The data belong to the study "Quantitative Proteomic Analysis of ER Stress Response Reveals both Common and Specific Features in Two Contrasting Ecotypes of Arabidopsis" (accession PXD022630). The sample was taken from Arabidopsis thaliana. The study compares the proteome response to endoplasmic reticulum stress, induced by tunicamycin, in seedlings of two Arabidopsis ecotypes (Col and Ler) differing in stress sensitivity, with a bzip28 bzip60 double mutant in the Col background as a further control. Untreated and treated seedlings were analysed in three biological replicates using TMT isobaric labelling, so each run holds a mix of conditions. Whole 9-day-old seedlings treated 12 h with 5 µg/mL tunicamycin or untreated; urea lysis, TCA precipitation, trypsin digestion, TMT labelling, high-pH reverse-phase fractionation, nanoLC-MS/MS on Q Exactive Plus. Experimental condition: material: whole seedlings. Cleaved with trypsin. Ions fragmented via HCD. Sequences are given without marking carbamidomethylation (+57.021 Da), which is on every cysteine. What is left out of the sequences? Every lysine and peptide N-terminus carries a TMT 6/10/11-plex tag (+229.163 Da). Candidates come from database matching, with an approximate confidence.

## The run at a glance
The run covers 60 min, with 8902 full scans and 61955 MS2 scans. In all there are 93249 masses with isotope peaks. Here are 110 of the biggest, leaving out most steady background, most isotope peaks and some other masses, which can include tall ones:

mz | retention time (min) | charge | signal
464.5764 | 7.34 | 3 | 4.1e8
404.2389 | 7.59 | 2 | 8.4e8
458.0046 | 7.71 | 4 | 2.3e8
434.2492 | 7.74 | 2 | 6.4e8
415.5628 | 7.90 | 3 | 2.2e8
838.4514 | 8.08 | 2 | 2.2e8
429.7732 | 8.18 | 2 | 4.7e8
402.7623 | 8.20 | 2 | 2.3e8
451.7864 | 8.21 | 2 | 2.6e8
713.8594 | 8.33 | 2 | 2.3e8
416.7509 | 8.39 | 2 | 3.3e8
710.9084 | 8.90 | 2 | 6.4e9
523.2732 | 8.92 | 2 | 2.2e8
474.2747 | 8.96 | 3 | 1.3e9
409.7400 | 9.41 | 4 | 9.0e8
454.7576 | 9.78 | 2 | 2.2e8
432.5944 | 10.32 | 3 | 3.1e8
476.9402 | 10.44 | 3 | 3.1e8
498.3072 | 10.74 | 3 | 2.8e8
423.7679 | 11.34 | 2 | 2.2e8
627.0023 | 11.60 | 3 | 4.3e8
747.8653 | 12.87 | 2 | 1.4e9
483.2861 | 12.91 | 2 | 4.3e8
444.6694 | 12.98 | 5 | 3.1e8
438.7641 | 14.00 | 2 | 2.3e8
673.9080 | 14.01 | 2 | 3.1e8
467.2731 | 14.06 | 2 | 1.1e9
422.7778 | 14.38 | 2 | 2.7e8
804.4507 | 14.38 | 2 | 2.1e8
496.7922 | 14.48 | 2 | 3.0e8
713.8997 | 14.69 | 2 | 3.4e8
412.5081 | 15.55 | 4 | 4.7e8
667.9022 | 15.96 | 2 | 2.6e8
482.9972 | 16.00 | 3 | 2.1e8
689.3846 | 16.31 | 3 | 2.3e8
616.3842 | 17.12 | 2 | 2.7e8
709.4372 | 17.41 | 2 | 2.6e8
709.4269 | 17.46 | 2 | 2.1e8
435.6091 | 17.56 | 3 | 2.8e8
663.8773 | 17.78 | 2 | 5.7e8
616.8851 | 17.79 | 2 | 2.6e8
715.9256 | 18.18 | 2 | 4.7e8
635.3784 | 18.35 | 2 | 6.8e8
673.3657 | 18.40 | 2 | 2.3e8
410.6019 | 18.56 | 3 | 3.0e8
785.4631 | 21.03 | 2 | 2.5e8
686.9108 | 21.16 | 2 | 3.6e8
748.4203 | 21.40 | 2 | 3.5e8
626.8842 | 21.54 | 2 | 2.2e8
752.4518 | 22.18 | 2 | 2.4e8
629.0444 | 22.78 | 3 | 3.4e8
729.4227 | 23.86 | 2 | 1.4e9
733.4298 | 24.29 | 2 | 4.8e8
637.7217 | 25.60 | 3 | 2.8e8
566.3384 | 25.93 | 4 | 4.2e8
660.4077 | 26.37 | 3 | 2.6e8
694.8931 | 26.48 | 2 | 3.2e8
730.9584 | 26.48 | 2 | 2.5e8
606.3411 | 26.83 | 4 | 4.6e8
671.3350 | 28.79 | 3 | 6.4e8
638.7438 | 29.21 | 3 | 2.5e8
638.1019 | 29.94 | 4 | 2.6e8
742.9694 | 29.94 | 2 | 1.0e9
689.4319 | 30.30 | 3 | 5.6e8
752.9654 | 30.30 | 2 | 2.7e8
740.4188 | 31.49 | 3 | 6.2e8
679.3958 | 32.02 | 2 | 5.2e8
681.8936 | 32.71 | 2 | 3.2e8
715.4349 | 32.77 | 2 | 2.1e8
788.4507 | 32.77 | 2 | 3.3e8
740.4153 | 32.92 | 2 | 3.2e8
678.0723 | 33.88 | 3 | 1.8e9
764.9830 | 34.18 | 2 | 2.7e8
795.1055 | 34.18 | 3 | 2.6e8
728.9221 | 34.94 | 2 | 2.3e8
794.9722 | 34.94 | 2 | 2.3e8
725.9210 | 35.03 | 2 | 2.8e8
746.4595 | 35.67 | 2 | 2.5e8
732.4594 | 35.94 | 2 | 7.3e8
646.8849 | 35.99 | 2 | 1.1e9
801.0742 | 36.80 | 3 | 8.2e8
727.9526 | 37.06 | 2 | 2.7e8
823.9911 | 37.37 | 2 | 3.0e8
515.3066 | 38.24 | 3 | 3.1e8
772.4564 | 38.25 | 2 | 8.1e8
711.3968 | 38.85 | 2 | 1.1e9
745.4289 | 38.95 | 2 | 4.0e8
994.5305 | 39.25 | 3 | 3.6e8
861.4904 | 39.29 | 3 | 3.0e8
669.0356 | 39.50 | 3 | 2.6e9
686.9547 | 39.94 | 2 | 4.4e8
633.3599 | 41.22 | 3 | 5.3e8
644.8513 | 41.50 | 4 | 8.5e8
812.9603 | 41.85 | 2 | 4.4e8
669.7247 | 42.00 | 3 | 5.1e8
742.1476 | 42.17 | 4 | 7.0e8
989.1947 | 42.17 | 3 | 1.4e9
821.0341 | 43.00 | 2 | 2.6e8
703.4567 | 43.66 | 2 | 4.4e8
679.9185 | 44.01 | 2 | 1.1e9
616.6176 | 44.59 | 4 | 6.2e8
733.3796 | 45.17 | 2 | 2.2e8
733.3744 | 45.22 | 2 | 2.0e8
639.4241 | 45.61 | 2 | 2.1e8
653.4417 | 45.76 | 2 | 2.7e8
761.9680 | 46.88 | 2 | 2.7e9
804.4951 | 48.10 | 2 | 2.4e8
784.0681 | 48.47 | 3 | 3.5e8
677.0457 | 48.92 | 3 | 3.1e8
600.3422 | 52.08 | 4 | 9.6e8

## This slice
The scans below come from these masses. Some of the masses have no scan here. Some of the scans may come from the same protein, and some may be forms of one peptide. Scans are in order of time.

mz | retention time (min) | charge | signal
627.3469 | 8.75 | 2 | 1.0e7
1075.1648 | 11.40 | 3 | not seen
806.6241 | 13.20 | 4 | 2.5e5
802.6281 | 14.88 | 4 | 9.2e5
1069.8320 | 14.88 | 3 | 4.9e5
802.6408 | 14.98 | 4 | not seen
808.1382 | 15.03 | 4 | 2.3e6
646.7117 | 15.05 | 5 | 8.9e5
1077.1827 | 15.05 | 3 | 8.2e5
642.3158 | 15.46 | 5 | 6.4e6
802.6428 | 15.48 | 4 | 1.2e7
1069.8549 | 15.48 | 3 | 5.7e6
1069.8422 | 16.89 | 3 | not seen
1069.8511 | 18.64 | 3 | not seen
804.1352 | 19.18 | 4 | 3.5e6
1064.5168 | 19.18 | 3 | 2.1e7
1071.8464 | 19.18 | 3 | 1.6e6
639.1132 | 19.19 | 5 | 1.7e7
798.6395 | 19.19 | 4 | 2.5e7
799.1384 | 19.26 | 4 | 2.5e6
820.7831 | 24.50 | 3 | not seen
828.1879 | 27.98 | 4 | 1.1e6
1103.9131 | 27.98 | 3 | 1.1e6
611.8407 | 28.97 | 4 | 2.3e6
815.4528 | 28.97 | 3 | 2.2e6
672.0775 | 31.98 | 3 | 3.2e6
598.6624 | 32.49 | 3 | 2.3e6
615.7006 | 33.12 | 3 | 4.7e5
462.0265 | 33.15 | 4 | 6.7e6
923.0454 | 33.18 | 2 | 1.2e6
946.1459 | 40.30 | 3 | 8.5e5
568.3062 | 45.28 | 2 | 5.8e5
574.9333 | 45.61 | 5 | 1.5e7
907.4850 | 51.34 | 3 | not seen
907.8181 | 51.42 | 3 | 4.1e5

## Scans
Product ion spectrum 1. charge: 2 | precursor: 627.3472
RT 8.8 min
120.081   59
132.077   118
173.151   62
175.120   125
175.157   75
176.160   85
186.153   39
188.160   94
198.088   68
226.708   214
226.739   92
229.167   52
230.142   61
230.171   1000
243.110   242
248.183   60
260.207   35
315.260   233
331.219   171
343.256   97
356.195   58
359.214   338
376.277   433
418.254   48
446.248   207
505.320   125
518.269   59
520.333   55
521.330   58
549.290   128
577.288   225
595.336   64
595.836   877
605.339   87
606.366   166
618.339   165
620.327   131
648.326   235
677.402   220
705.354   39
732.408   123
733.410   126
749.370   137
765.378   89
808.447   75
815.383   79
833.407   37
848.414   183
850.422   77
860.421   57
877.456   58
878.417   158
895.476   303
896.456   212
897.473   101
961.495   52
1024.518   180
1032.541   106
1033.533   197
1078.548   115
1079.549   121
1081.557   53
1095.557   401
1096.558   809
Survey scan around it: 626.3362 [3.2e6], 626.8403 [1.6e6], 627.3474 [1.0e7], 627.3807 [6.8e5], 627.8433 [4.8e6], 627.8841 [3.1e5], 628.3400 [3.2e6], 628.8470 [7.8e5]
Ranked matches:
#1 EM(+15.99)AATEK: moderate
Ions assigned: 376.277 -> y1, 505.320 -> y2, 606.366 -> y3, 677.402 -> y4, 895.476 -> y6, 359.214 -> b1, 577.288 -> b3, 648.326 -> b4, 749.370 -> b5, 878.417 -> b6, 877.456 -> y6-H2O, 331.219 -> a1, 549.290 -> a3, 620.327 -> a4, 850.422 -> a6, 618.339 -> prec-H2O^2, 230.171 -> intact tag

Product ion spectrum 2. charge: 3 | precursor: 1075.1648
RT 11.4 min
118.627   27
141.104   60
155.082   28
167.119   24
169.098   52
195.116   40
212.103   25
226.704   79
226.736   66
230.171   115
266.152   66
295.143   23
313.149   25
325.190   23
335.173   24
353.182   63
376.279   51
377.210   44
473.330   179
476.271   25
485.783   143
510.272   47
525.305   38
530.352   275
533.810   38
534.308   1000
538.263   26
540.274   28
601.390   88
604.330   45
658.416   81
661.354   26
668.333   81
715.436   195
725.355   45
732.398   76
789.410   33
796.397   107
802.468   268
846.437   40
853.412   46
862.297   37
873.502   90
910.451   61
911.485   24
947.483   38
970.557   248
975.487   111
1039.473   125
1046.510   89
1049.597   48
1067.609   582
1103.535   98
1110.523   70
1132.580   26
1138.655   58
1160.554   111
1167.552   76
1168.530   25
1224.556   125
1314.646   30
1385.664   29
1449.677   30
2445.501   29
Ranked matches:
#1 M(+15.99)YQGAGGEAGGPGASGM(+15.99)DDDAPPASGGAGPK: strong
Ions assigned: 376.279 -> y1, 473.330 -> y2, 530.352 -> y3, 601.390 -> y4, 658.416 -> y5, 715.436 -> y6, 802.468 -> y7, 873.502 -> y8, 970.557 -> y9, 485.783 -> y9^2, 1067.609 -> y10, 534.308 -> y10^2, 1138.655 -> y11, 377.210 -> b1, 540.274 -> b2, 668.333 -> b3, 725.355 -> b4, 796.397 -> b5, 853.412 -> b6, 910.451 -> b7, 1039.473 -> b8, 1110.523 -> b9, 1167.552 -> b10, 1224.556 -> b11, 1449.677 -> b14, 1049.597 -> y10-H2O, 525.305 -> y10-H2O^2, 476.271 -> b2-CH4SO, 604.330 -> b3-CH4SO, 661.354 -> b4-CH4SO, 732.398 -> b5-CH4SO, 789.410 -> b6-CH4SO, 846.437 -> b7-CH4SO, 975.487 -> b8-CH4SO, 1046.510 -> b9-CH4SO, 1103.535 -> b10-CH4SO, 1160.554 -> b11-CH4SO, 1314.646 -> b13-CH4SO, 1385.664 -> b14-CH4SO, 141.104 -> internal AP-CO, 155.082 -> internal GP, 167.119 -> internal PP-CO, 169.098 -> internal AP, 195.116 -> internal PP, 212.103 -> internal GGP, 266.152 -> internal APP, 313.149 -> internal PGAS, 353.182 -> internal PPAS, 230.171 -> intact tag

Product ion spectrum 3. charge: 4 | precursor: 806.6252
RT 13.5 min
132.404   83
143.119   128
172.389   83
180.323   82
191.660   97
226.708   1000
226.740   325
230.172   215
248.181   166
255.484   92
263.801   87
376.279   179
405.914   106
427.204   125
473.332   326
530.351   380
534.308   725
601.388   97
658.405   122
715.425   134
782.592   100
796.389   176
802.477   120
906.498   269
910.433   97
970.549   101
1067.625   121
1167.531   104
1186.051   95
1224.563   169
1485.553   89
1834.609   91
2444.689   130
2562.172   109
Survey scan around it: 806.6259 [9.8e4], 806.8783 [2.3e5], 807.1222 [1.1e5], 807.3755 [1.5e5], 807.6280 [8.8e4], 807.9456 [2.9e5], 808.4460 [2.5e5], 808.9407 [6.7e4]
The same neutral mass as scan 2, in a different charge state, but 2 min later. Shared peaks include that scan's y3, y4, y5, y6, y7, y9, y10 and y10^2.
Ranked matches:
#1 M(+15.99)YQGAGGEAGGPGASGM(+15.99)DDDAPPASGGAGPK: strong
Ions assigned: 376.279 -> y1, 473.332 -> y2, 530.351 -> y3, 601.388 -> y4, 658.405 -> y5, 715.425 -> y6, 802.477 -> y7, 970.549 -> y9, 1067.625 -> y10, 534.308 -> y10^2, 1186.051 -> y25^2, 796.389 -> b5, 910.433 -> b7, 1167.531 -> b10, 1224.563 -> b11, 230.172 -> intact tag

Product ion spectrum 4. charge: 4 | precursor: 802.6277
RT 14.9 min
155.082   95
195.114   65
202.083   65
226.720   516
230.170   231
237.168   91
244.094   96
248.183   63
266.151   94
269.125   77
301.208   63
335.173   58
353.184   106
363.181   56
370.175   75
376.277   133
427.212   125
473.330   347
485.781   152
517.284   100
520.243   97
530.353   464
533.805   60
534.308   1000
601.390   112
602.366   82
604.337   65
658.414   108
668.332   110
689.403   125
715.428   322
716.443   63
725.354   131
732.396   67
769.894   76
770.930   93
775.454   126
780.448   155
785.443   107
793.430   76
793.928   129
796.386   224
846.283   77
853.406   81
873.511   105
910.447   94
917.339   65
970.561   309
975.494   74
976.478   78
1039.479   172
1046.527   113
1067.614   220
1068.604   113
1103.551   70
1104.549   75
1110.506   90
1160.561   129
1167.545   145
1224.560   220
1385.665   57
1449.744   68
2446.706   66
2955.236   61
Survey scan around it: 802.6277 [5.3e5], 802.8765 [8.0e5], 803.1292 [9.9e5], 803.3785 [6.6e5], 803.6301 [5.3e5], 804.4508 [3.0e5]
Relative to scan 3, this peptide measures about 15.99 Da lighter. Recurring here: that scan's y2, y3, y4, y5, y6, y9, y10 and y10^2.
Ranked matches:
#1 M(+15.99)YQGAGGEAGGPGASGMDDDAPPASGGAGPK: very strong
Ions assigned: 376.277 -> y1, 473.330 -> y2, 237.168 -> y2^2, 530.353 -> y3, 601.390 -> y4, 658.414 -> y5, 715.428 -> y6, 873.511 -> y8, 970.561 -> y9, 485.781 -> y9^2, 1067.614 -> y10, 534.308 -> y10^2, 668.332 -> b3, 725.354 -> b4, 796.386 -> b5, 853.406 -> b6, 910.447 -> b7, 1039.479 -> b8, 1110.506 -> b9, 1167.545 -> b10, 1224.560 -> b11, 785.443 -> y7-NH3, 604.337 -> b3-CH4SO, 732.396 -> b5-CH4SO, 1046.527 -> b9-CH4SO, 1103.551 -> b10-CH4SO, 1160.561 -> b11-CH4SO, 1385.665 -> b14-CH4SO, 155.082 -> internal GP, 195.114 -> internal PP, 202.083 -> internal SGG, 244.094 -> internal GGE, 266.151 -> internal APP, 269.125 -> internal GGPG, 353.184 -> internal PPAS, 370.175 -> internal PGASG, 230.170 -> intact tag, 716.443 -> y6 isotope, 1068.604 -> y10 isotope, 1104.549 -> b10-CH4SO isotope

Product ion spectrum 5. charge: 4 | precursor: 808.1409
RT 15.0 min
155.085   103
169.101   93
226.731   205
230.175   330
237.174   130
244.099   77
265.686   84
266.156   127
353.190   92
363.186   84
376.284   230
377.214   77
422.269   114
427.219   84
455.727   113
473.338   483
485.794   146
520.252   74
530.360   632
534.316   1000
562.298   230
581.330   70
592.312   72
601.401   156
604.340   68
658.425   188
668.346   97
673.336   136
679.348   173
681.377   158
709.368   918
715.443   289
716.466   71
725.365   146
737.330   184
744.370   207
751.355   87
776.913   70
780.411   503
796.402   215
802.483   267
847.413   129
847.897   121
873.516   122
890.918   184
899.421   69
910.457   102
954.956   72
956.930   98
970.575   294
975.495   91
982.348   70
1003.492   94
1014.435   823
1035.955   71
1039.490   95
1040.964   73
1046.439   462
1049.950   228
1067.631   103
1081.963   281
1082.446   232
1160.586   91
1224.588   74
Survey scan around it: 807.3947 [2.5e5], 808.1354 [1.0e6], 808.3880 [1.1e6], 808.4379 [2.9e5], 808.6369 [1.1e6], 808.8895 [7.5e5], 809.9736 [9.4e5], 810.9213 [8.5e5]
Compared with scan 2, the neutral mass is about 6.06 Da heavier. Shared peaks include that scan's y5, y6, y7, y8, y9, y9^2, y10 and y10^2.
Ranked matches:
#1 M(+15.99)YQGAGGEAGGPGASGMDDDAPPASGGAGPK + a sodium ion in place of a proton (+21.982 Da) (site open): strong
Ions assigned: 376.284 -> y1, 473.338 -> y2, 237.174 -> y2^2, 530.360 -> y3, 265.686 -> y3^2, 601.401 -> y4, 658.425 -> y5, 715.443 -> y6, 802.483 -> y7, 873.516 -> y8, 970.575 -> y9, 485.794 -> y9^2, 1067.631 -> y10, 534.316 -> y10^2, 847.413 -> y16^2, 890.918 -> y17^2, 954.956 -> y19^2, 1003.492 -> y20^2, 377.214 -> b1, 668.346 -> b3, 725.365 -> b4, 796.402 -> b5, 910.457 -> b7, 1039.490 -> b8, 1224.588 -> b11, 744.370 -> y14-H2O^2, 604.340 -> b3-CH4SO, 975.495 -> b8-CH4SO, 1160.586 -> b11-CH4SO, 155.085 -> internal GP, 169.101 -> internal AP, 244.099 -> internal GGE, 266.156 -> internal APP, 353.190 -> internal PPAS, 230.175 -> intact tag

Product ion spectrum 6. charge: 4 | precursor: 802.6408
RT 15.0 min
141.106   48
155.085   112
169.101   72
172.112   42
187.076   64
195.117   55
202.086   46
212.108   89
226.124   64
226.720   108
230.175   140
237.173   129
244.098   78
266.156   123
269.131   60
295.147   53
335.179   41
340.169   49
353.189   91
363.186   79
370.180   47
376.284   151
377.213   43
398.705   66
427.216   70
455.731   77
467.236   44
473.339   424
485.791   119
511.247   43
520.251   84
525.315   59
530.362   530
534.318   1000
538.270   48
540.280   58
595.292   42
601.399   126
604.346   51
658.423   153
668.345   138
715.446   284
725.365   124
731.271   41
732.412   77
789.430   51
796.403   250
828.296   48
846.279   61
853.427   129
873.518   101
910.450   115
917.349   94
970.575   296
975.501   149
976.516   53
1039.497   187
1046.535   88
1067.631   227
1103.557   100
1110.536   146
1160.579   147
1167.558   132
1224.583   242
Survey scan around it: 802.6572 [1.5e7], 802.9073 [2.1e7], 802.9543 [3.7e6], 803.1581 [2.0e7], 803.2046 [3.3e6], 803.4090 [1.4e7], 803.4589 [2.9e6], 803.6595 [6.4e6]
Same precursor as scan 4 and at about the same time. Shared peaks include scan 4's y3, y4, y5, y8, y9, y9^2, y10 and y10^2.
Ranked matches:
#1 M(+15.99)YQGAGGEAGGPGASGMDDDAPPASGGAGPK: very strong
Ions assigned: 376.284 -> y1, 473.339 -> y2, 237.173 -> y2^2, 530.362 -> y3, 601.399 -> y4, 658.423 -> y5, 715.446 -> y6, 873.518 -> y8, 970.575 -> y9, 485.791 -> y9^2, 1067.631 -> y10, 534.318 -> y10^2, 377.213 -> b1, 540.280 -> b2, 668.345 -> b3, 725.365 -> b4, 796.403 -> b5, 853.427 -> b6, 910.450 -> b7, 1039.497 -> b8, 1110.536 -> b9, 1167.558 -> b10, 1224.583 -> b11, 525.315 -> y10-H2O^2, 604.346 -> b3-CH4SO, 732.412 -> b5-CH4SO, 789.430 -> b6-CH4SO, 975.501 -> b8-CH4SO, 1046.535 -> b9-CH4SO, 1103.557 -> b10-CH4SO, 1160.579 -> b11-CH4SO, 141.106 -> internal AP-CO, 155.085 -> internal GP, 169.101 -> internal AP, 187.076 -> internal GE, 195.117 -> internal PP, 202.086 -> internal SGG, 212.108 -> internal GGP, 226.124 -> internal PGA, 244.098 -> internal GGE, 266.156 -> internal APP, 269.131 -> internal GGPG, 353.189 -> internal PPAS, 370.180 -> internal PGASG, 467.236 -> internal PPASGG, 230.175 -> intact tag, 976.516 -> b8-CH4SO isotope

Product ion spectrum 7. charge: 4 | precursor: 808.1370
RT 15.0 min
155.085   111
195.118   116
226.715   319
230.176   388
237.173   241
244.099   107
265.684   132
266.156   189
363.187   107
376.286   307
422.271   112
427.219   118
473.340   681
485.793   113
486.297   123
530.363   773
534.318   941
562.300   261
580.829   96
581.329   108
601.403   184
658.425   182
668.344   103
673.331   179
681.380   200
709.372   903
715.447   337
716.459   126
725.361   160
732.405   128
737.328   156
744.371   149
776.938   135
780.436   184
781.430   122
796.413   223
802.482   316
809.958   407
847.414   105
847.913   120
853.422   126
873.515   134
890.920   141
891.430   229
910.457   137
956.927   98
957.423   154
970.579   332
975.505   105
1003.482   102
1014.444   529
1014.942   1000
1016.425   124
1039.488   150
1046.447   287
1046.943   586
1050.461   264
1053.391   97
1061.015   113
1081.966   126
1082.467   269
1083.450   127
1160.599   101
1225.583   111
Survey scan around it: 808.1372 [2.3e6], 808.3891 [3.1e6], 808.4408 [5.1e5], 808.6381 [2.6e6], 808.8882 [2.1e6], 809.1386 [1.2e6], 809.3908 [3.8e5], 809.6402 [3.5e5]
Ranked matches: not identified

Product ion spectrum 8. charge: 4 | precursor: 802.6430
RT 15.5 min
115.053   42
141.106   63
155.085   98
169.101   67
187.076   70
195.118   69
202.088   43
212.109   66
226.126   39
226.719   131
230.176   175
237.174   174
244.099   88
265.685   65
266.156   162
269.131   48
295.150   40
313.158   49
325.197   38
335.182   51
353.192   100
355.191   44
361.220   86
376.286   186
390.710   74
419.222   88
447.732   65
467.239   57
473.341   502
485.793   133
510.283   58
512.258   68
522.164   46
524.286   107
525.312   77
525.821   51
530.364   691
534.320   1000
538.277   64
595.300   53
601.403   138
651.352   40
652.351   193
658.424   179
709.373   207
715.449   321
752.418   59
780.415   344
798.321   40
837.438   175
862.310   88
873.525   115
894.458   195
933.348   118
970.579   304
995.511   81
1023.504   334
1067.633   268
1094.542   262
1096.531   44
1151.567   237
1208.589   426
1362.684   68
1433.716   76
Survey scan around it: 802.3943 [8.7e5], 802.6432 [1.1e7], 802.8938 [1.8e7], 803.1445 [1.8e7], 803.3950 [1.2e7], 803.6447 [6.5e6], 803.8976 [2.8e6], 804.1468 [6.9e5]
Same precursor as scan 6. A modification may sit on another residue here, which would move the fragments between the two sites. Recurring here: that scan's y4, y5, y6, y8, y9, y9^2, y10 and y10^2.
Ranked matches:
#1 MYQGAGGEAGGPGASGM(+15.99)DDDAPPASGGAGPK: very strong
Ions assigned: 376.286 -> y1, 473.341 -> y2, 237.174 -> y2^2, 530.364 -> y3, 265.685 -> y3^2, 601.403 -> y4, 658.424 -> y5, 715.449 -> y6, 873.525 -> y8, 970.579 -> y9, 485.793 -> y9^2, 1067.633 -> y10, 534.320 -> y10^2, 361.220 -> b1, 524.286 -> b2, 652.351 -> b3, 709.373 -> b4, 780.415 -> b5, 837.438 -> b6, 894.458 -> b7, 1023.504 -> b8, 1094.542 -> b9, 1151.567 -> b10, 1208.589 -> b11, 1433.716 -> b14, 525.312 -> y10-H2O^2, 752.418 -> a5, 995.511 -> a8, 115.053 -> internal GG, 141.106 -> internal AP-CO, 155.085 -> internal GP, 169.101 -> internal AP, 187.076 -> internal GE, 195.118 -> internal PP, 202.088 -> internal SGG, 212.109 -> internal GGP, 226.126 -> internal PGA, 244.099 -> internal GGE, 266.156 -> internal APP, 269.131 -> internal GGPG, 313.158 -> internal PGAS, 353.192 -> internal PPAS, 467.239 -> internal PPASGG, 230.176 -> intact tag, 525.821 -> y10-H2O^2 isotope

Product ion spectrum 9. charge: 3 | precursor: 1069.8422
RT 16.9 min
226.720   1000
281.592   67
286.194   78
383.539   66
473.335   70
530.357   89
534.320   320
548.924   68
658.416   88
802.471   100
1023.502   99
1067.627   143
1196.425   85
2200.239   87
Ranked matches:
#1 MYQGAGGEAGGPGASGM(+15.99)DDDAPPASGGAGPK: weak
#2 M(+15.99)YQGAGGEAGGPGASGMDDDAPPASGGAGPK: very weak
Ions assigned, assuming the first: 473.335 -> y2, 530.357 -> y3, 658.416 -> y5, 802.471 -> y7, 1067.627 -> y10, 534.320 -> y10^2, 1023.502 -> b8

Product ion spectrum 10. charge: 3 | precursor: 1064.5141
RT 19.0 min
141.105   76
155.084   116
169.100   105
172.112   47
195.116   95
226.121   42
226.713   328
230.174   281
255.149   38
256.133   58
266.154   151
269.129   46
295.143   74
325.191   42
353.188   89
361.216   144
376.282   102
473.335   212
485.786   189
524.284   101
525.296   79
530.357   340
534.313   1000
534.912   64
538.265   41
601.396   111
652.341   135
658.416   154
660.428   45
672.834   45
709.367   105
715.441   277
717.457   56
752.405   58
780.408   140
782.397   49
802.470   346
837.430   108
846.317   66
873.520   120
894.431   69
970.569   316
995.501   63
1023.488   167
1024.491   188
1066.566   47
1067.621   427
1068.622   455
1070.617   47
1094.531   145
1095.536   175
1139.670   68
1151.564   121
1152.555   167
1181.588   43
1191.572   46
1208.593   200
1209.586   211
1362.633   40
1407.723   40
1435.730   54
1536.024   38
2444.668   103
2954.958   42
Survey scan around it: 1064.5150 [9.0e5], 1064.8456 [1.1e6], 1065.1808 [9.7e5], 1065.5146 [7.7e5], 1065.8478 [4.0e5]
Relative to scan 4, the neutral mass is about 15.96 Da lighter. The peaks in common include that scan's y4, y5, y6, y8, y9, y9^2, y10 and y10^2. Shifted by that mass: that scan's b5 to 780.408, b6 to 837.430, b9 to 1094.531, b10 to 1151.564, b11 to 1208.593.
Ranked matches:
#1 MYQGAGGEAGGPGASGMDDDAPPASGGAGPK: very strong
Ions assigned: 376.282 -> y1, 473.335 -> y2, 530.357 -> y3, 601.396 -> y4, 658.416 -> y5, 715.441 -> y6, 802.470 -> y7, 873.520 -> y8, 970.569 -> y9, 485.786 -> y9^2, 1067.621 -> y10, 534.313 -> y10^2, 361.216 -> b1, 524.284 -> b2, 652.341 -> b3, 709.367 -> b4, 780.408 -> b5, 837.430 -> b6, 894.431 -> b7, 1023.488 -> b8, 1094.531 -> b9, 1151.564 -> b10, 1208.593 -> b11, 1362.633 -> b13, 752.405 -> a5, 995.501 -> a8, 141.105 -> internal AP-CO, 155.084 -> internal GP, 169.100 -> internal AP, 195.116 -> internal PP, 226.121 -> internal PGA, 256.133 -> internal PAS, 266.154 -> internal APP, 269.129 -> internal GGPG, 353.188 -> internal PPAS, 230.174 -> intact tag, 1024.491 -> b8 isotope, 1068.622 -> y10 isotope, 1095.536 -> b9 isotope, 1152.555 -> b10 isotope, 1209.586 -> b11 isotope

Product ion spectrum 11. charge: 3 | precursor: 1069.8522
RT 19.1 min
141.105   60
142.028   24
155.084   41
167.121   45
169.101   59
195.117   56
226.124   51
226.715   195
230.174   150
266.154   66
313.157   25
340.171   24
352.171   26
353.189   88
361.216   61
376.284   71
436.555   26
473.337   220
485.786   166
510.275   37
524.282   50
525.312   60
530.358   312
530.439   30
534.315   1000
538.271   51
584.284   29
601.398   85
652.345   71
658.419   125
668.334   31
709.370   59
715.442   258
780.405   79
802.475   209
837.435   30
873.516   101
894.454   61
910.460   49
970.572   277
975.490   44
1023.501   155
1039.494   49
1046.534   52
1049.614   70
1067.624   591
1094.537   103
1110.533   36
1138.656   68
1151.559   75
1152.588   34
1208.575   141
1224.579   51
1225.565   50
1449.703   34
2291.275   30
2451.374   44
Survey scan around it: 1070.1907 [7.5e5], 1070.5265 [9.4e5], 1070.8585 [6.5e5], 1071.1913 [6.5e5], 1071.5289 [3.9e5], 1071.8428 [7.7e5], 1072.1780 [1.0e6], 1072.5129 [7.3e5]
Same neutral mass as scan 6, in a different charge state, but 4 min later. A modification may sit on another residue here, which would move the fragments between the two sites. Shared peaks include that scan's y4, y5, y6, y8, y9, y9^2, y10 and y10^2.
Ranked matches:
#1 MYQGAGGEAGGPGASGM(+15.99)DDDAPPASGGAGPK: very strong
Ions assigned: 376.284 -> y1, 473.337 -> y2, 530.358 -> y3, 601.398 -> y4, 658.419 -> y5, 715.442 -> y6, 802.475 -> y7, 873.516 -> y8, 970.572 -> y9, 485.786 -> y9^2, 1067.624 -> y10, 534.315 -> y10^2, 1138.656 -> y11, 361.216 -> b1, 524.282 -> b2, 652.345 -> b3, 709.370 -> b4, 780.405 -> b5, 837.435 -> b6, 894.454 -> b7, 1023.501 -> b8, 1094.537 -> b9, 1151.559 -> b10, 1208.575 -> b11, 1049.614 -> y10-H2O, 525.312 -> y10-H2O^2, 141.105 -> internal AP-CO, 155.084 -> internal GP, 167.121 -> internal PP-CO, 169.101 -> internal AP, 195.117 -> internal PP, 226.124 -> internal PGA, 266.154 -> internal APP, 313.157 -> internal PGAS, 353.189 -> internal PPAS, 230.174 -> intact tag

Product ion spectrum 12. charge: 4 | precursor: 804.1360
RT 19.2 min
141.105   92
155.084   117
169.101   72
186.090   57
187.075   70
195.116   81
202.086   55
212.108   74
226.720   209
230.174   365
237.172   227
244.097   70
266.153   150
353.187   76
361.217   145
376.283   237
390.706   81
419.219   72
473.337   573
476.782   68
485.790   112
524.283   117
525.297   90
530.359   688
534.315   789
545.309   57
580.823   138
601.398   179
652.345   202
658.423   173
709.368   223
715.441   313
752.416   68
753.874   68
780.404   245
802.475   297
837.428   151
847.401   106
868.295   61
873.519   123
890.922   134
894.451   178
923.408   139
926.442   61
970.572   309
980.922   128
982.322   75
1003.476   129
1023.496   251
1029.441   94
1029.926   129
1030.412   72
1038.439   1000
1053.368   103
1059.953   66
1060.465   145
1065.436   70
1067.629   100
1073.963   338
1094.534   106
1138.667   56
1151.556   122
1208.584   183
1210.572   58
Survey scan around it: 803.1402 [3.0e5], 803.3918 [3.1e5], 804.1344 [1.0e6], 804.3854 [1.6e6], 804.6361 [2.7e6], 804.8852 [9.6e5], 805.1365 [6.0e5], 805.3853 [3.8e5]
Against scan 5, this peptide measures about 16.02 Da lighter. Recurring here: that scan's y8, y9, y9^2, y10, y10^2, y16^2, y17^2 and y20^2. Shifted by that mass: that scan's b7 to 894.451, b11 to 1208.584.
Ranked matches:
#1 MYQGAGGEAGGPGASGMDDDAPPASGGAGPK, carrying a sodium ion in place of a proton (+21.982 Da) at an undetermined site: strong
Ions assigned: 376.283 -> y1, 473.337 -> y2, 237.172 -> y2^2, 530.359 -> y3, 601.398 -> y4, 658.423 -> y5, 715.441 -> y6, 802.475 -> y7, 873.519 -> y8, 970.572 -> y9, 485.790 -> y9^2, 1067.629 -> y10, 534.315 -> y10^2, 1138.667 -> y11, 847.401 -> y16^2, 890.922 -> y17^2, 926.442 -> y18^2, 1003.476 -> y20^2, 361.217 -> b1, 524.283 -> b2, 652.345 -> b3, 709.368 -> b4, 780.404 -> b5, 837.428 -> b6, 894.451 -> b7, 1023.496 -> b8, 1094.534 -> b9, 1151.556 -> b10, 1208.584 -> b11, 476.782 -> y9-H2O^2, 752.416 -> a5, 141.105 -> internal AP-CO, 155.084 -> internal GP, 169.101 -> internal AP, 186.090 -> internal QG, 187.075 -> internal GE, 195.116 -> internal PP, 202.086 -> internal SGG, 212.108 -> internal GGP, 244.097 -> internal GGE, 266.153 -> internal APP, 353.187 -> internal PPAS, 230.174 -> intact tag

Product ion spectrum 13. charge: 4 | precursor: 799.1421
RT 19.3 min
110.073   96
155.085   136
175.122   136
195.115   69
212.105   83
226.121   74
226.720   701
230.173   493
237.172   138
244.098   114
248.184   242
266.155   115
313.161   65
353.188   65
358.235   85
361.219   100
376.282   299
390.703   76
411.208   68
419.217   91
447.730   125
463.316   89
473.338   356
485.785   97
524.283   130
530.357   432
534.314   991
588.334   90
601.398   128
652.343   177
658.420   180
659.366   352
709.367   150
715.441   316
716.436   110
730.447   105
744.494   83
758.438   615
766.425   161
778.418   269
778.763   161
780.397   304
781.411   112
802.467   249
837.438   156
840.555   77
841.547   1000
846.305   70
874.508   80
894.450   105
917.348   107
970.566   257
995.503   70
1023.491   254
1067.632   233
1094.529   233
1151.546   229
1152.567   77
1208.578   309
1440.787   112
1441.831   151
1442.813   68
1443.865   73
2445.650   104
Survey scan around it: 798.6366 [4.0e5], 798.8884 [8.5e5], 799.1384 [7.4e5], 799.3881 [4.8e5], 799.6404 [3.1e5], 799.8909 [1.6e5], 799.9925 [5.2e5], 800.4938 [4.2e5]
Ranked matches:
#1 MYQGAGGEAGGPGASGMDDDAPPASGGAGPK picked at isotope +2: very strong
Ions assigned: 376.282 -> y1, 473.338 -> y2, 237.172 -> y2^2, 530.357 -> y3, 601.398 -> y4, 658.420 -> y5, 715.441 -> y6, 802.467 -> y7, 970.566 -> y9, 485.785 -> y9^2, 1067.632 -> y10, 534.314 -> y10^2, 361.219 -> b1, 524.283 -> b2, 652.343 -> b3, 709.367 -> b4, 780.397 -> b5, 837.438 -> b6, 894.450 -> b7, 1023.491 -> b8, 1094.529 -> b9, 1151.546 -> b10, 1208.578 -> b11, 995.503 -> a8, 155.085 -> internal GP, 195.115 -> internal PP, 212.105 -> internal GGP, 226.121 -> internal PGA, 244.098 -> internal GGE, 266.155 -> internal APP, 313.161 -> internal PGAS, 353.188 -> internal PPAS, 230.173 -> intact tag, 716.436 -> y6 isotope, 781.411 -> b5 isotope, 1152.567 -> b10 isotope

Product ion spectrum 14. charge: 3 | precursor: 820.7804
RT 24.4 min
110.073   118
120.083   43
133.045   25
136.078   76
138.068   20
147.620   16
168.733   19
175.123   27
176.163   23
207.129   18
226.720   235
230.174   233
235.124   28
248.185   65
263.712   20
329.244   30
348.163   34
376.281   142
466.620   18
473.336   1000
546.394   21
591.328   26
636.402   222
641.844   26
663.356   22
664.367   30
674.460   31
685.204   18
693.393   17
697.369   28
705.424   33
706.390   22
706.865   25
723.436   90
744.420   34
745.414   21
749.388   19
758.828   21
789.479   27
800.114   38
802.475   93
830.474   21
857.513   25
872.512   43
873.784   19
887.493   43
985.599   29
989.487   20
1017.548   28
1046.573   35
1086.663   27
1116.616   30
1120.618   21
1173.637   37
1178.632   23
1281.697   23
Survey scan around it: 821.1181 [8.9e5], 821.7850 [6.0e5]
Ranked matches:
#1 VETQGICVGHTLM(+15.99)DQGLK: very strong
Ions assigned: 376.281 -> y1, 546.394 -> y3, 674.460 -> y4, 789.479 -> y5, 887.493 -> y14^2, 329.244 -> b1, 744.420 -> b5, 857.513 -> b6, 1017.548 -> b7, 1116.616 -> b8, 1173.637 -> b9, 706.390 -> b11^2, 872.512 -> y6-CH4SO, 985.599 -> y7-CH4SO, 1086.663 -> y8-CH4SO, 664.367 -> y10-NH3^2, 697.369 -> b11-H2O^2, 110.073 -> Imm-H, 133.045 -> Imm-C(cam), 230.174 -> intact tag, 745.414 -> b5 isotope

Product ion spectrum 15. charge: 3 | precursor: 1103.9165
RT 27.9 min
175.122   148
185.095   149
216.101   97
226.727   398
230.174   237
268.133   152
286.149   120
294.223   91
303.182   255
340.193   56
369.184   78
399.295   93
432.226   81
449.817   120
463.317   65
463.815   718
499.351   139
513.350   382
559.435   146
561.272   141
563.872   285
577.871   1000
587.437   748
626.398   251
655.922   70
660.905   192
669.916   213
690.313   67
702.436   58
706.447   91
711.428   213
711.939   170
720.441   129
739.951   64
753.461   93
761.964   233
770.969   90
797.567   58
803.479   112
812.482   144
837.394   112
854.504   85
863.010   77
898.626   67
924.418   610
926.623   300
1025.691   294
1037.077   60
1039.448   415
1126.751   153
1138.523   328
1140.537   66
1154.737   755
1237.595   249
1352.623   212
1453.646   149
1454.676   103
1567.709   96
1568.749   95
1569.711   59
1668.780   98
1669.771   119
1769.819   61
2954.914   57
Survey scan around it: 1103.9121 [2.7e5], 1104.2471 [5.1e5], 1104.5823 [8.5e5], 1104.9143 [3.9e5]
Ranked matches:
#1 KPLEVEPSTTTTNTDVVDSFEEEQR: very strong
Ions assigned: 175.122 -> y1, 303.182 -> y2, 432.226 -> y3, 561.272 -> y4, 690.313 -> y5, 837.394 -> y6, 924.418 -> y7, 1039.448 -> y8, 1138.523 -> y9, 1237.595 -> y10, 1352.623 -> y11, 1453.646 -> y12, 1567.709 -> y13, 1668.780 -> y14, 1769.819 -> y15, 587.437 -> b1, 294.223 -> b1^2, 797.567 -> b3, 399.295 -> b3^2, 926.623 -> b4, 463.815 -> b4^2, 1025.691 -> b5, 513.350 -> b5^2, 1154.737 -> b6, 577.871 -> b6^2, 626.398 -> b7^2, 669.916 -> b8^2, 720.441 -> b9^2, 770.969 -> b10^2, 1037.077 -> b15^2, 660.905 -> b8-H2O^2, 711.428 -> b9-H2O^2, 711.939 -> b9-NH3^2, 761.964 -> b10-H2O^2, 812.482 -> b11-H2O^2, 863.010 -> b12-H2O^2, 559.435 -> a1, 898.626 -> a4, 1126.751 -> a6, 185.095 -> internal PS, 216.101 -> internal TN, 268.133 -> internal PST-H2O, 286.149 -> internal PST, 340.193 -> internal PLE, 230.174 -> intact tag, 1669.771 -> y14 isotope

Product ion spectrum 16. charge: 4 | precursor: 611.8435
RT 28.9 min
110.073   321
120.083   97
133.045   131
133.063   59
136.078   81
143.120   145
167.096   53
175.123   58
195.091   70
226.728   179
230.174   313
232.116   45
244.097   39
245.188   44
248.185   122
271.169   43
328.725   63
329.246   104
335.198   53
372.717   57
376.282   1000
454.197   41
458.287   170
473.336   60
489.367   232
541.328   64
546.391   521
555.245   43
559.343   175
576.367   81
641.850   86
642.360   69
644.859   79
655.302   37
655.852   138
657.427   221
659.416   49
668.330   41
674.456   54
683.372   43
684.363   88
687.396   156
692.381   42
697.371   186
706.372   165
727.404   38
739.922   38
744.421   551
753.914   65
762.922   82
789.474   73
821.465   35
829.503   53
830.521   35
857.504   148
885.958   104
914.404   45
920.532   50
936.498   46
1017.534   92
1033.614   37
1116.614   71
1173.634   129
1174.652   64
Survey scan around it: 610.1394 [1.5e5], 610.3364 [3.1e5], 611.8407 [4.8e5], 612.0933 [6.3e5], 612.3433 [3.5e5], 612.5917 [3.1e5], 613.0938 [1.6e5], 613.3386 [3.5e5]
Relative to scan 14, the neutral mass is about 15.97 Da lighter. Recurring here: scan 14's b6, b7, b8, b9, y1, y3, y4 and y5.
Ranked matches:
#1 VETQGICVGHTLMDQGLK: very strong
Ions assigned: 376.282 -> y1, 489.367 -> y2, 245.188 -> y2^2, 546.391 -> y3, 674.456 -> y4, 789.474 -> y5, 920.532 -> y6, 1033.614 -> y7, 329.246 -> b1, 458.287 -> b2, 559.343 -> b3, 687.396 -> b4, 744.421 -> b5, 857.504 -> b6, 1017.534 -> b7, 1116.614 -> b8, 1173.634 -> b9, 655.852 -> b10^2, 706.372 -> b11^2, 762.922 -> b12^2, 885.958 -> b14^2, 657.427 -> y4-NH3, 541.328 -> b3-H2O, 727.404 -> b5-NH3, 697.371 -> b11-H2O^2, 753.914 -> b12-H2O^2, 829.503 -> a6, 167.096 -> internal GH-CO, 195.091 -> internal GH, 244.097 -> internal DQ, 454.197 -> internal CVGH, 110.073 -> Imm-H, 133.045 -> Imm-C(cam), 230.174 -> intact tag, 830.521 -> a6 isotope, 1174.652 -> b9 isotope

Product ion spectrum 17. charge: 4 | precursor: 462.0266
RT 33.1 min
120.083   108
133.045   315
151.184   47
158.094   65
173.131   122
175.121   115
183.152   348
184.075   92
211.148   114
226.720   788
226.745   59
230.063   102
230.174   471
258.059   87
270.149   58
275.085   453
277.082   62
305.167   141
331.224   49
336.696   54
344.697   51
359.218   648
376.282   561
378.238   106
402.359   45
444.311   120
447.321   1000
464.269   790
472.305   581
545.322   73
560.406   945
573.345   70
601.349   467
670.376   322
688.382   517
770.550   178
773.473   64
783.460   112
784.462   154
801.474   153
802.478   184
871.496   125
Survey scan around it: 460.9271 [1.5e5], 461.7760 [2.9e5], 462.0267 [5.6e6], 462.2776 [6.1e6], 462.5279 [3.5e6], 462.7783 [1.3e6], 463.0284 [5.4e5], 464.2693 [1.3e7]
Ranked matches:
#1 ELESICNPIIAK: very strong
Ions assigned: 376.282 -> y1, 447.321 -> y2, 560.406 -> y3, 770.550 -> y5, 359.218 -> b1, 472.305 -> b2, 601.349 -> b3, 688.382 -> b4, 801.474 -> b5, 670.376 -> b4-H2O, 783.460 -> b5-H2O, 331.224 -> a1, 444.311 -> a2, 773.473 -> a5, 183.152 -> internal PI-CO, 211.148 -> internal PI, 275.085 -> internal CN, 133.045 -> Imm-C(cam), 230.174 -> intact tag

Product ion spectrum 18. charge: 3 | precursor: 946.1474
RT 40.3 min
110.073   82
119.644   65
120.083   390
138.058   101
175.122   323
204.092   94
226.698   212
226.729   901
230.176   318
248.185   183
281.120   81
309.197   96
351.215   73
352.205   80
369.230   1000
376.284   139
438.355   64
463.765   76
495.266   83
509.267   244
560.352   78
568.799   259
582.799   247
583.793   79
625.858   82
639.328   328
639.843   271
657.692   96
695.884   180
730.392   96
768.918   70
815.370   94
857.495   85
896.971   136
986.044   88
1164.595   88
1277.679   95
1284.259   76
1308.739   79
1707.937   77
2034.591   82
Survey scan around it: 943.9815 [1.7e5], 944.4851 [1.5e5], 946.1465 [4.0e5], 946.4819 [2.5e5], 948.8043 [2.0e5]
Ranked matches:
#1 RNEVECFLLSSIDIDSEDDPPR picked at isotope +1: strong
Ions assigned: 175.122 -> y1, 369.230 -> y3, 815.370 -> y7, 857.495 -> b5, 509.267 -> b6^2, 1164.595 -> b7, 582.799 -> b7^2, 1277.679 -> b8, 639.328 -> b8^2, 695.884 -> b9^2, 896.971 -> b13^2, 351.215 -> y3-H2O, 352.205 -> y3-NH3, 730.392 -> b10-H2O^2, 120.083 -> Imm-F, 230.176 -> intact tag

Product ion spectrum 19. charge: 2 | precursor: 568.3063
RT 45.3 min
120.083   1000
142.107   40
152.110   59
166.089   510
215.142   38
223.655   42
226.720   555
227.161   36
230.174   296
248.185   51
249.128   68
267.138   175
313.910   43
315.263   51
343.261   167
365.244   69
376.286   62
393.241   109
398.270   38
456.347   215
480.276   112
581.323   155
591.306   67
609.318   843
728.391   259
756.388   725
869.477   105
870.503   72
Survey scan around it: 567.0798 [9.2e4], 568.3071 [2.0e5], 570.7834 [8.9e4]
Ranked matches:
#1 YSEFLTF: very strong
Ions assigned: 166.089 -> y1, 267.138 -> y2, 393.241 -> b1, 480.276 -> b2, 609.318 -> b3, 756.388 -> b4, 869.477 -> b5, 249.128 -> y2-H2O, 591.306 -> b3-H2O, 365.244 -> a1, 581.323 -> a3, 728.391 -> a4, 215.142 -> internal LT, 120.083 -> Imm-F, 230.174 -> intact tag

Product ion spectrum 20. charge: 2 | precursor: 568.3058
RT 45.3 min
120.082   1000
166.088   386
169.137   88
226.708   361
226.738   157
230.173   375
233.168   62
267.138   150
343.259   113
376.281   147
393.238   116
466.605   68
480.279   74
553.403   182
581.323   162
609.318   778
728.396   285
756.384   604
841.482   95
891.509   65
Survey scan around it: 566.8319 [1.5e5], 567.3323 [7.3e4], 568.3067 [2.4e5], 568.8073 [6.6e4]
Same precursor as scan 19 and at about the same time. Recurring here: that scan's b1, b2, b3, b4, y1 and y2.
Ranked matches:
#1 YSEFLTF: very strong
Ions assigned: 166.088 -> y1, 267.138 -> y2, 393.238 -> b1, 480.279 -> b2, 609.318 -> b3, 756.384 -> b4, 581.323 -> a3, 728.396 -> a4, 120.082 -> Imm-F, 230.173 -> intact tag

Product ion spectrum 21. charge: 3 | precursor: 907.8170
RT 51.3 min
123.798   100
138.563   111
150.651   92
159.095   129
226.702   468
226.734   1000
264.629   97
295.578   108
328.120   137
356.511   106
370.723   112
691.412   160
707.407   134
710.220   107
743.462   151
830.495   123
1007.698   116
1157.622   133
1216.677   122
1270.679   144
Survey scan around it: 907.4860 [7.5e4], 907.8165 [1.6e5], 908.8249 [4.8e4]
Ranked matches:
#1 GTELISPDDLWQACTLWEK picked at isotope +1: moderate
#2 GTELISPDDLWQ(+0.98)ACTLWEK: very weak
Ions assigned, assuming the first: 691.412 -> y3, 743.462 -> b5, 830.495 -> b6, 1157.622 -> b9, 1270.679 -> b10, 159.095 -> Imm-W

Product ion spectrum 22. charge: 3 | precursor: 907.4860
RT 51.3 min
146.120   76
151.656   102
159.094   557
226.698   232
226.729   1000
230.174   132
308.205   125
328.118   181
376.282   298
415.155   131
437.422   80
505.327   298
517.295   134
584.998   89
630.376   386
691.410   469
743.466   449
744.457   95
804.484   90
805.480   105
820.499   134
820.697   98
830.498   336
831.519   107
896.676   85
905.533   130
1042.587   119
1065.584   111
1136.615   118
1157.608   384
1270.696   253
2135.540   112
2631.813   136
Ranked matches:
#1 GTELISPDDLWQACTLWEK: very strong
Ions assigned: 376.282 -> y1, 505.327 -> y2, 691.410 -> y3, 905.533 -> y5, 1065.584 -> y6, 1136.615 -> y7, 517.295 -> b3, 630.376 -> b4, 743.466 -> b5, 830.498 -> b6, 1042.587 -> b8, 1157.608 -> b9, 1270.696 -> b10, 328.118 -> internal PDD, 415.155 -> internal SPDD, 159.094 -> Imm-W, 230.174 -> intact tag, 744.457 -> b5 isotope

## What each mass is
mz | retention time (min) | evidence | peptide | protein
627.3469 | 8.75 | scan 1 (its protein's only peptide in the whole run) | EM(+15.99)AATEK (uncertain) | ABC1 family protein (F4KIJ2), if the peptide is right (rests on one peptide)
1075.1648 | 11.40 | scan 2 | M(+15.99)YQGAGGEAGGPGASGM(+15.99)DDDAPPASGGAGPK | HSP70-1
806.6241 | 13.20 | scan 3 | M(+15.99)YQGAGGEAGGPGASGM(+15.99)DDDAPPASGGAGPK | HSP70-1
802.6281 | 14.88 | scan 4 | M(+15.99)YQGAGGEAGGPGASGMDDDAPPASGGAGPK | HSP70-1
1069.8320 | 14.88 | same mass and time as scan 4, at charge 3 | M(+15.99)YQGAGGEAGGPGASGMDDDAPPASGGAGPK | HSP70-1
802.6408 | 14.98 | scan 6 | M(+15.99)YQGAGGEAGGPGASGMDDDAPPASGGAGPK | HSP70-1
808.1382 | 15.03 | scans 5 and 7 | M(+15.99)YQGAGGEAGGPGASGMDDDAPPASGGAGPK with a sodium ion in place of a proton (+21.982 Da); the site is not settled | HSP70-1
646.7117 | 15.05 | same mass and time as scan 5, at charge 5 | M(+15.99)YQGAGGEAGGPGASGMDDDAPPASGGAGPK with a sodium ion in place of a proton (+21.982 Da); the site is not settled | HSP70-1
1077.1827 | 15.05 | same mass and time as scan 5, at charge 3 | M(+15.99)YQGAGGEAGGPGASGMDDDAPPASGGAGPK, carrying a sodium ion in place of a proton (+21.982 Da) at an undetermined site | HSP70-1
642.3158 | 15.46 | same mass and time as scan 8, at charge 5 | MYQGAGGEAGGPGASGM(+15.99)DDDAPPASGGAGPK | HSP70-1
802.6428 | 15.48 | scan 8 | MYQGAGGEAGGPGASGM(+15.99)DDDAPPASGGAGPK | HSP70-1
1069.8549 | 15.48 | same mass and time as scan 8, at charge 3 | MYQGAGGEAGGPGASGM(+15.99)DDDAPPASGGAGPK | HSP70-1
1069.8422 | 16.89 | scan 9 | MYQGAGGEAGGPGASGM(+15.99)DDDAPPASGGAGPK (only a guess) | HSP70-1, if the peptide is right
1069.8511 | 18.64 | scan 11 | MYQGAGGEAGGPGASGM(+15.99)DDDAPPASGGAGPK | HSP70-1
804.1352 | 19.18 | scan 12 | MYQGAGGEAGGPGASGMDDDAPPASGGAGPK with a sodium ion in place of a proton (+21.982 Da); the site is not settled | HSP70-1
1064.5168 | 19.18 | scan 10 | MYQGAGGEAGGPGASGMDDDAPPASGGAGPK | HSP70-1
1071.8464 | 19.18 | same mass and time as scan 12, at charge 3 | MYQGAGGEAGGPGASGMDDDAPPASGGAGPK with a sodium ion in place of a proton (+21.982 Da) (unlocalised) | HSP70-1
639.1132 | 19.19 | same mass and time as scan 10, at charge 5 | MYQGAGGEAGGPGASGMDDDAPPASGGAGPK | HSP70-1
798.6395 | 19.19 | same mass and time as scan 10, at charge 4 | MYQGAGGEAGGPGASGMDDDAPPASGGAGPK | HSP70-1
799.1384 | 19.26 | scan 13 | MYQGAGGEAGGPGASGMDDDAPPASGGAGPK picked at isotope +2 | HSP70-1
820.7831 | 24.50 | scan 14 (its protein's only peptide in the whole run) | VETQGICVGHTLM(+15.99)DQGLK | URH1 (rests on one peptide)
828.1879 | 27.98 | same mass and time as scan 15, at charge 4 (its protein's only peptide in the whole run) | KPLEVEPSTTTTNTDVVDSFEEEQR | NPF2.10 (rests on one peptide)
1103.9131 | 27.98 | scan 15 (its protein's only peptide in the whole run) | KPLEVEPSTTTTNTDVVDSFEEEQR | NPF2.10 (rests on one peptide)
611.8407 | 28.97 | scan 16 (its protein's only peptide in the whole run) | VETQGICVGHTLMDQGLK | URH1 (rests on one peptide)
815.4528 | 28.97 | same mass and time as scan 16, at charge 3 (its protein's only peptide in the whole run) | VETQGICVGHTLMDQGLK | URH1 (rests on one peptide)
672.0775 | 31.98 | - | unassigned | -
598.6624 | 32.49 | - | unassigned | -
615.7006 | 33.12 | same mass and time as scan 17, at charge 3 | ELESICNPIIAK | HSP70-1 (or a close relative)
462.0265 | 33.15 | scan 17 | ELESICNPIIAK | HSP70-1 (or a close relative)
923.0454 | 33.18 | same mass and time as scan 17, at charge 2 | ELESICNPIIAK | HSP70-1 (or a close relative)
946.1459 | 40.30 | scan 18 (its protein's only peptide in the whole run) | RNEVECFLLSSIDIDSEDDPPR picked at isotope +1 | VPS36 (rests on one peptide)
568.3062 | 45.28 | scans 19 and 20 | YSEFLTF | psaA
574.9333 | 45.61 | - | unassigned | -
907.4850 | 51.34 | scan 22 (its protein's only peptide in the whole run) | GTELISPDDLWQACTLWEK | VPS36 (rests on one peptide)
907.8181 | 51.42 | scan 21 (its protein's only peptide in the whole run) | GTELISPDDLWQACTLWEK picked at isotope +1 (uncertain) | VPS36 (rests on one peptide)

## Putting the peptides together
- Scans 2, 3, 4, 5, 6, 8, 10, 11, 12, 13 and 17: 2 peptides of Heat shock 70 kDa protein 1 (HSP70-1, P22953). These scans cover residues 604-646 of its 651 residues. 1 of the peptides could also come from a close relative. Scan 9 may belong here too.
- Scans 18, 21 and 22: 2 peptides of Vacuolar protein sorting-associated protein 36 (VPS36, Q9FF81). These scans cover residues 29-50 and 303-321 of its 440 residues.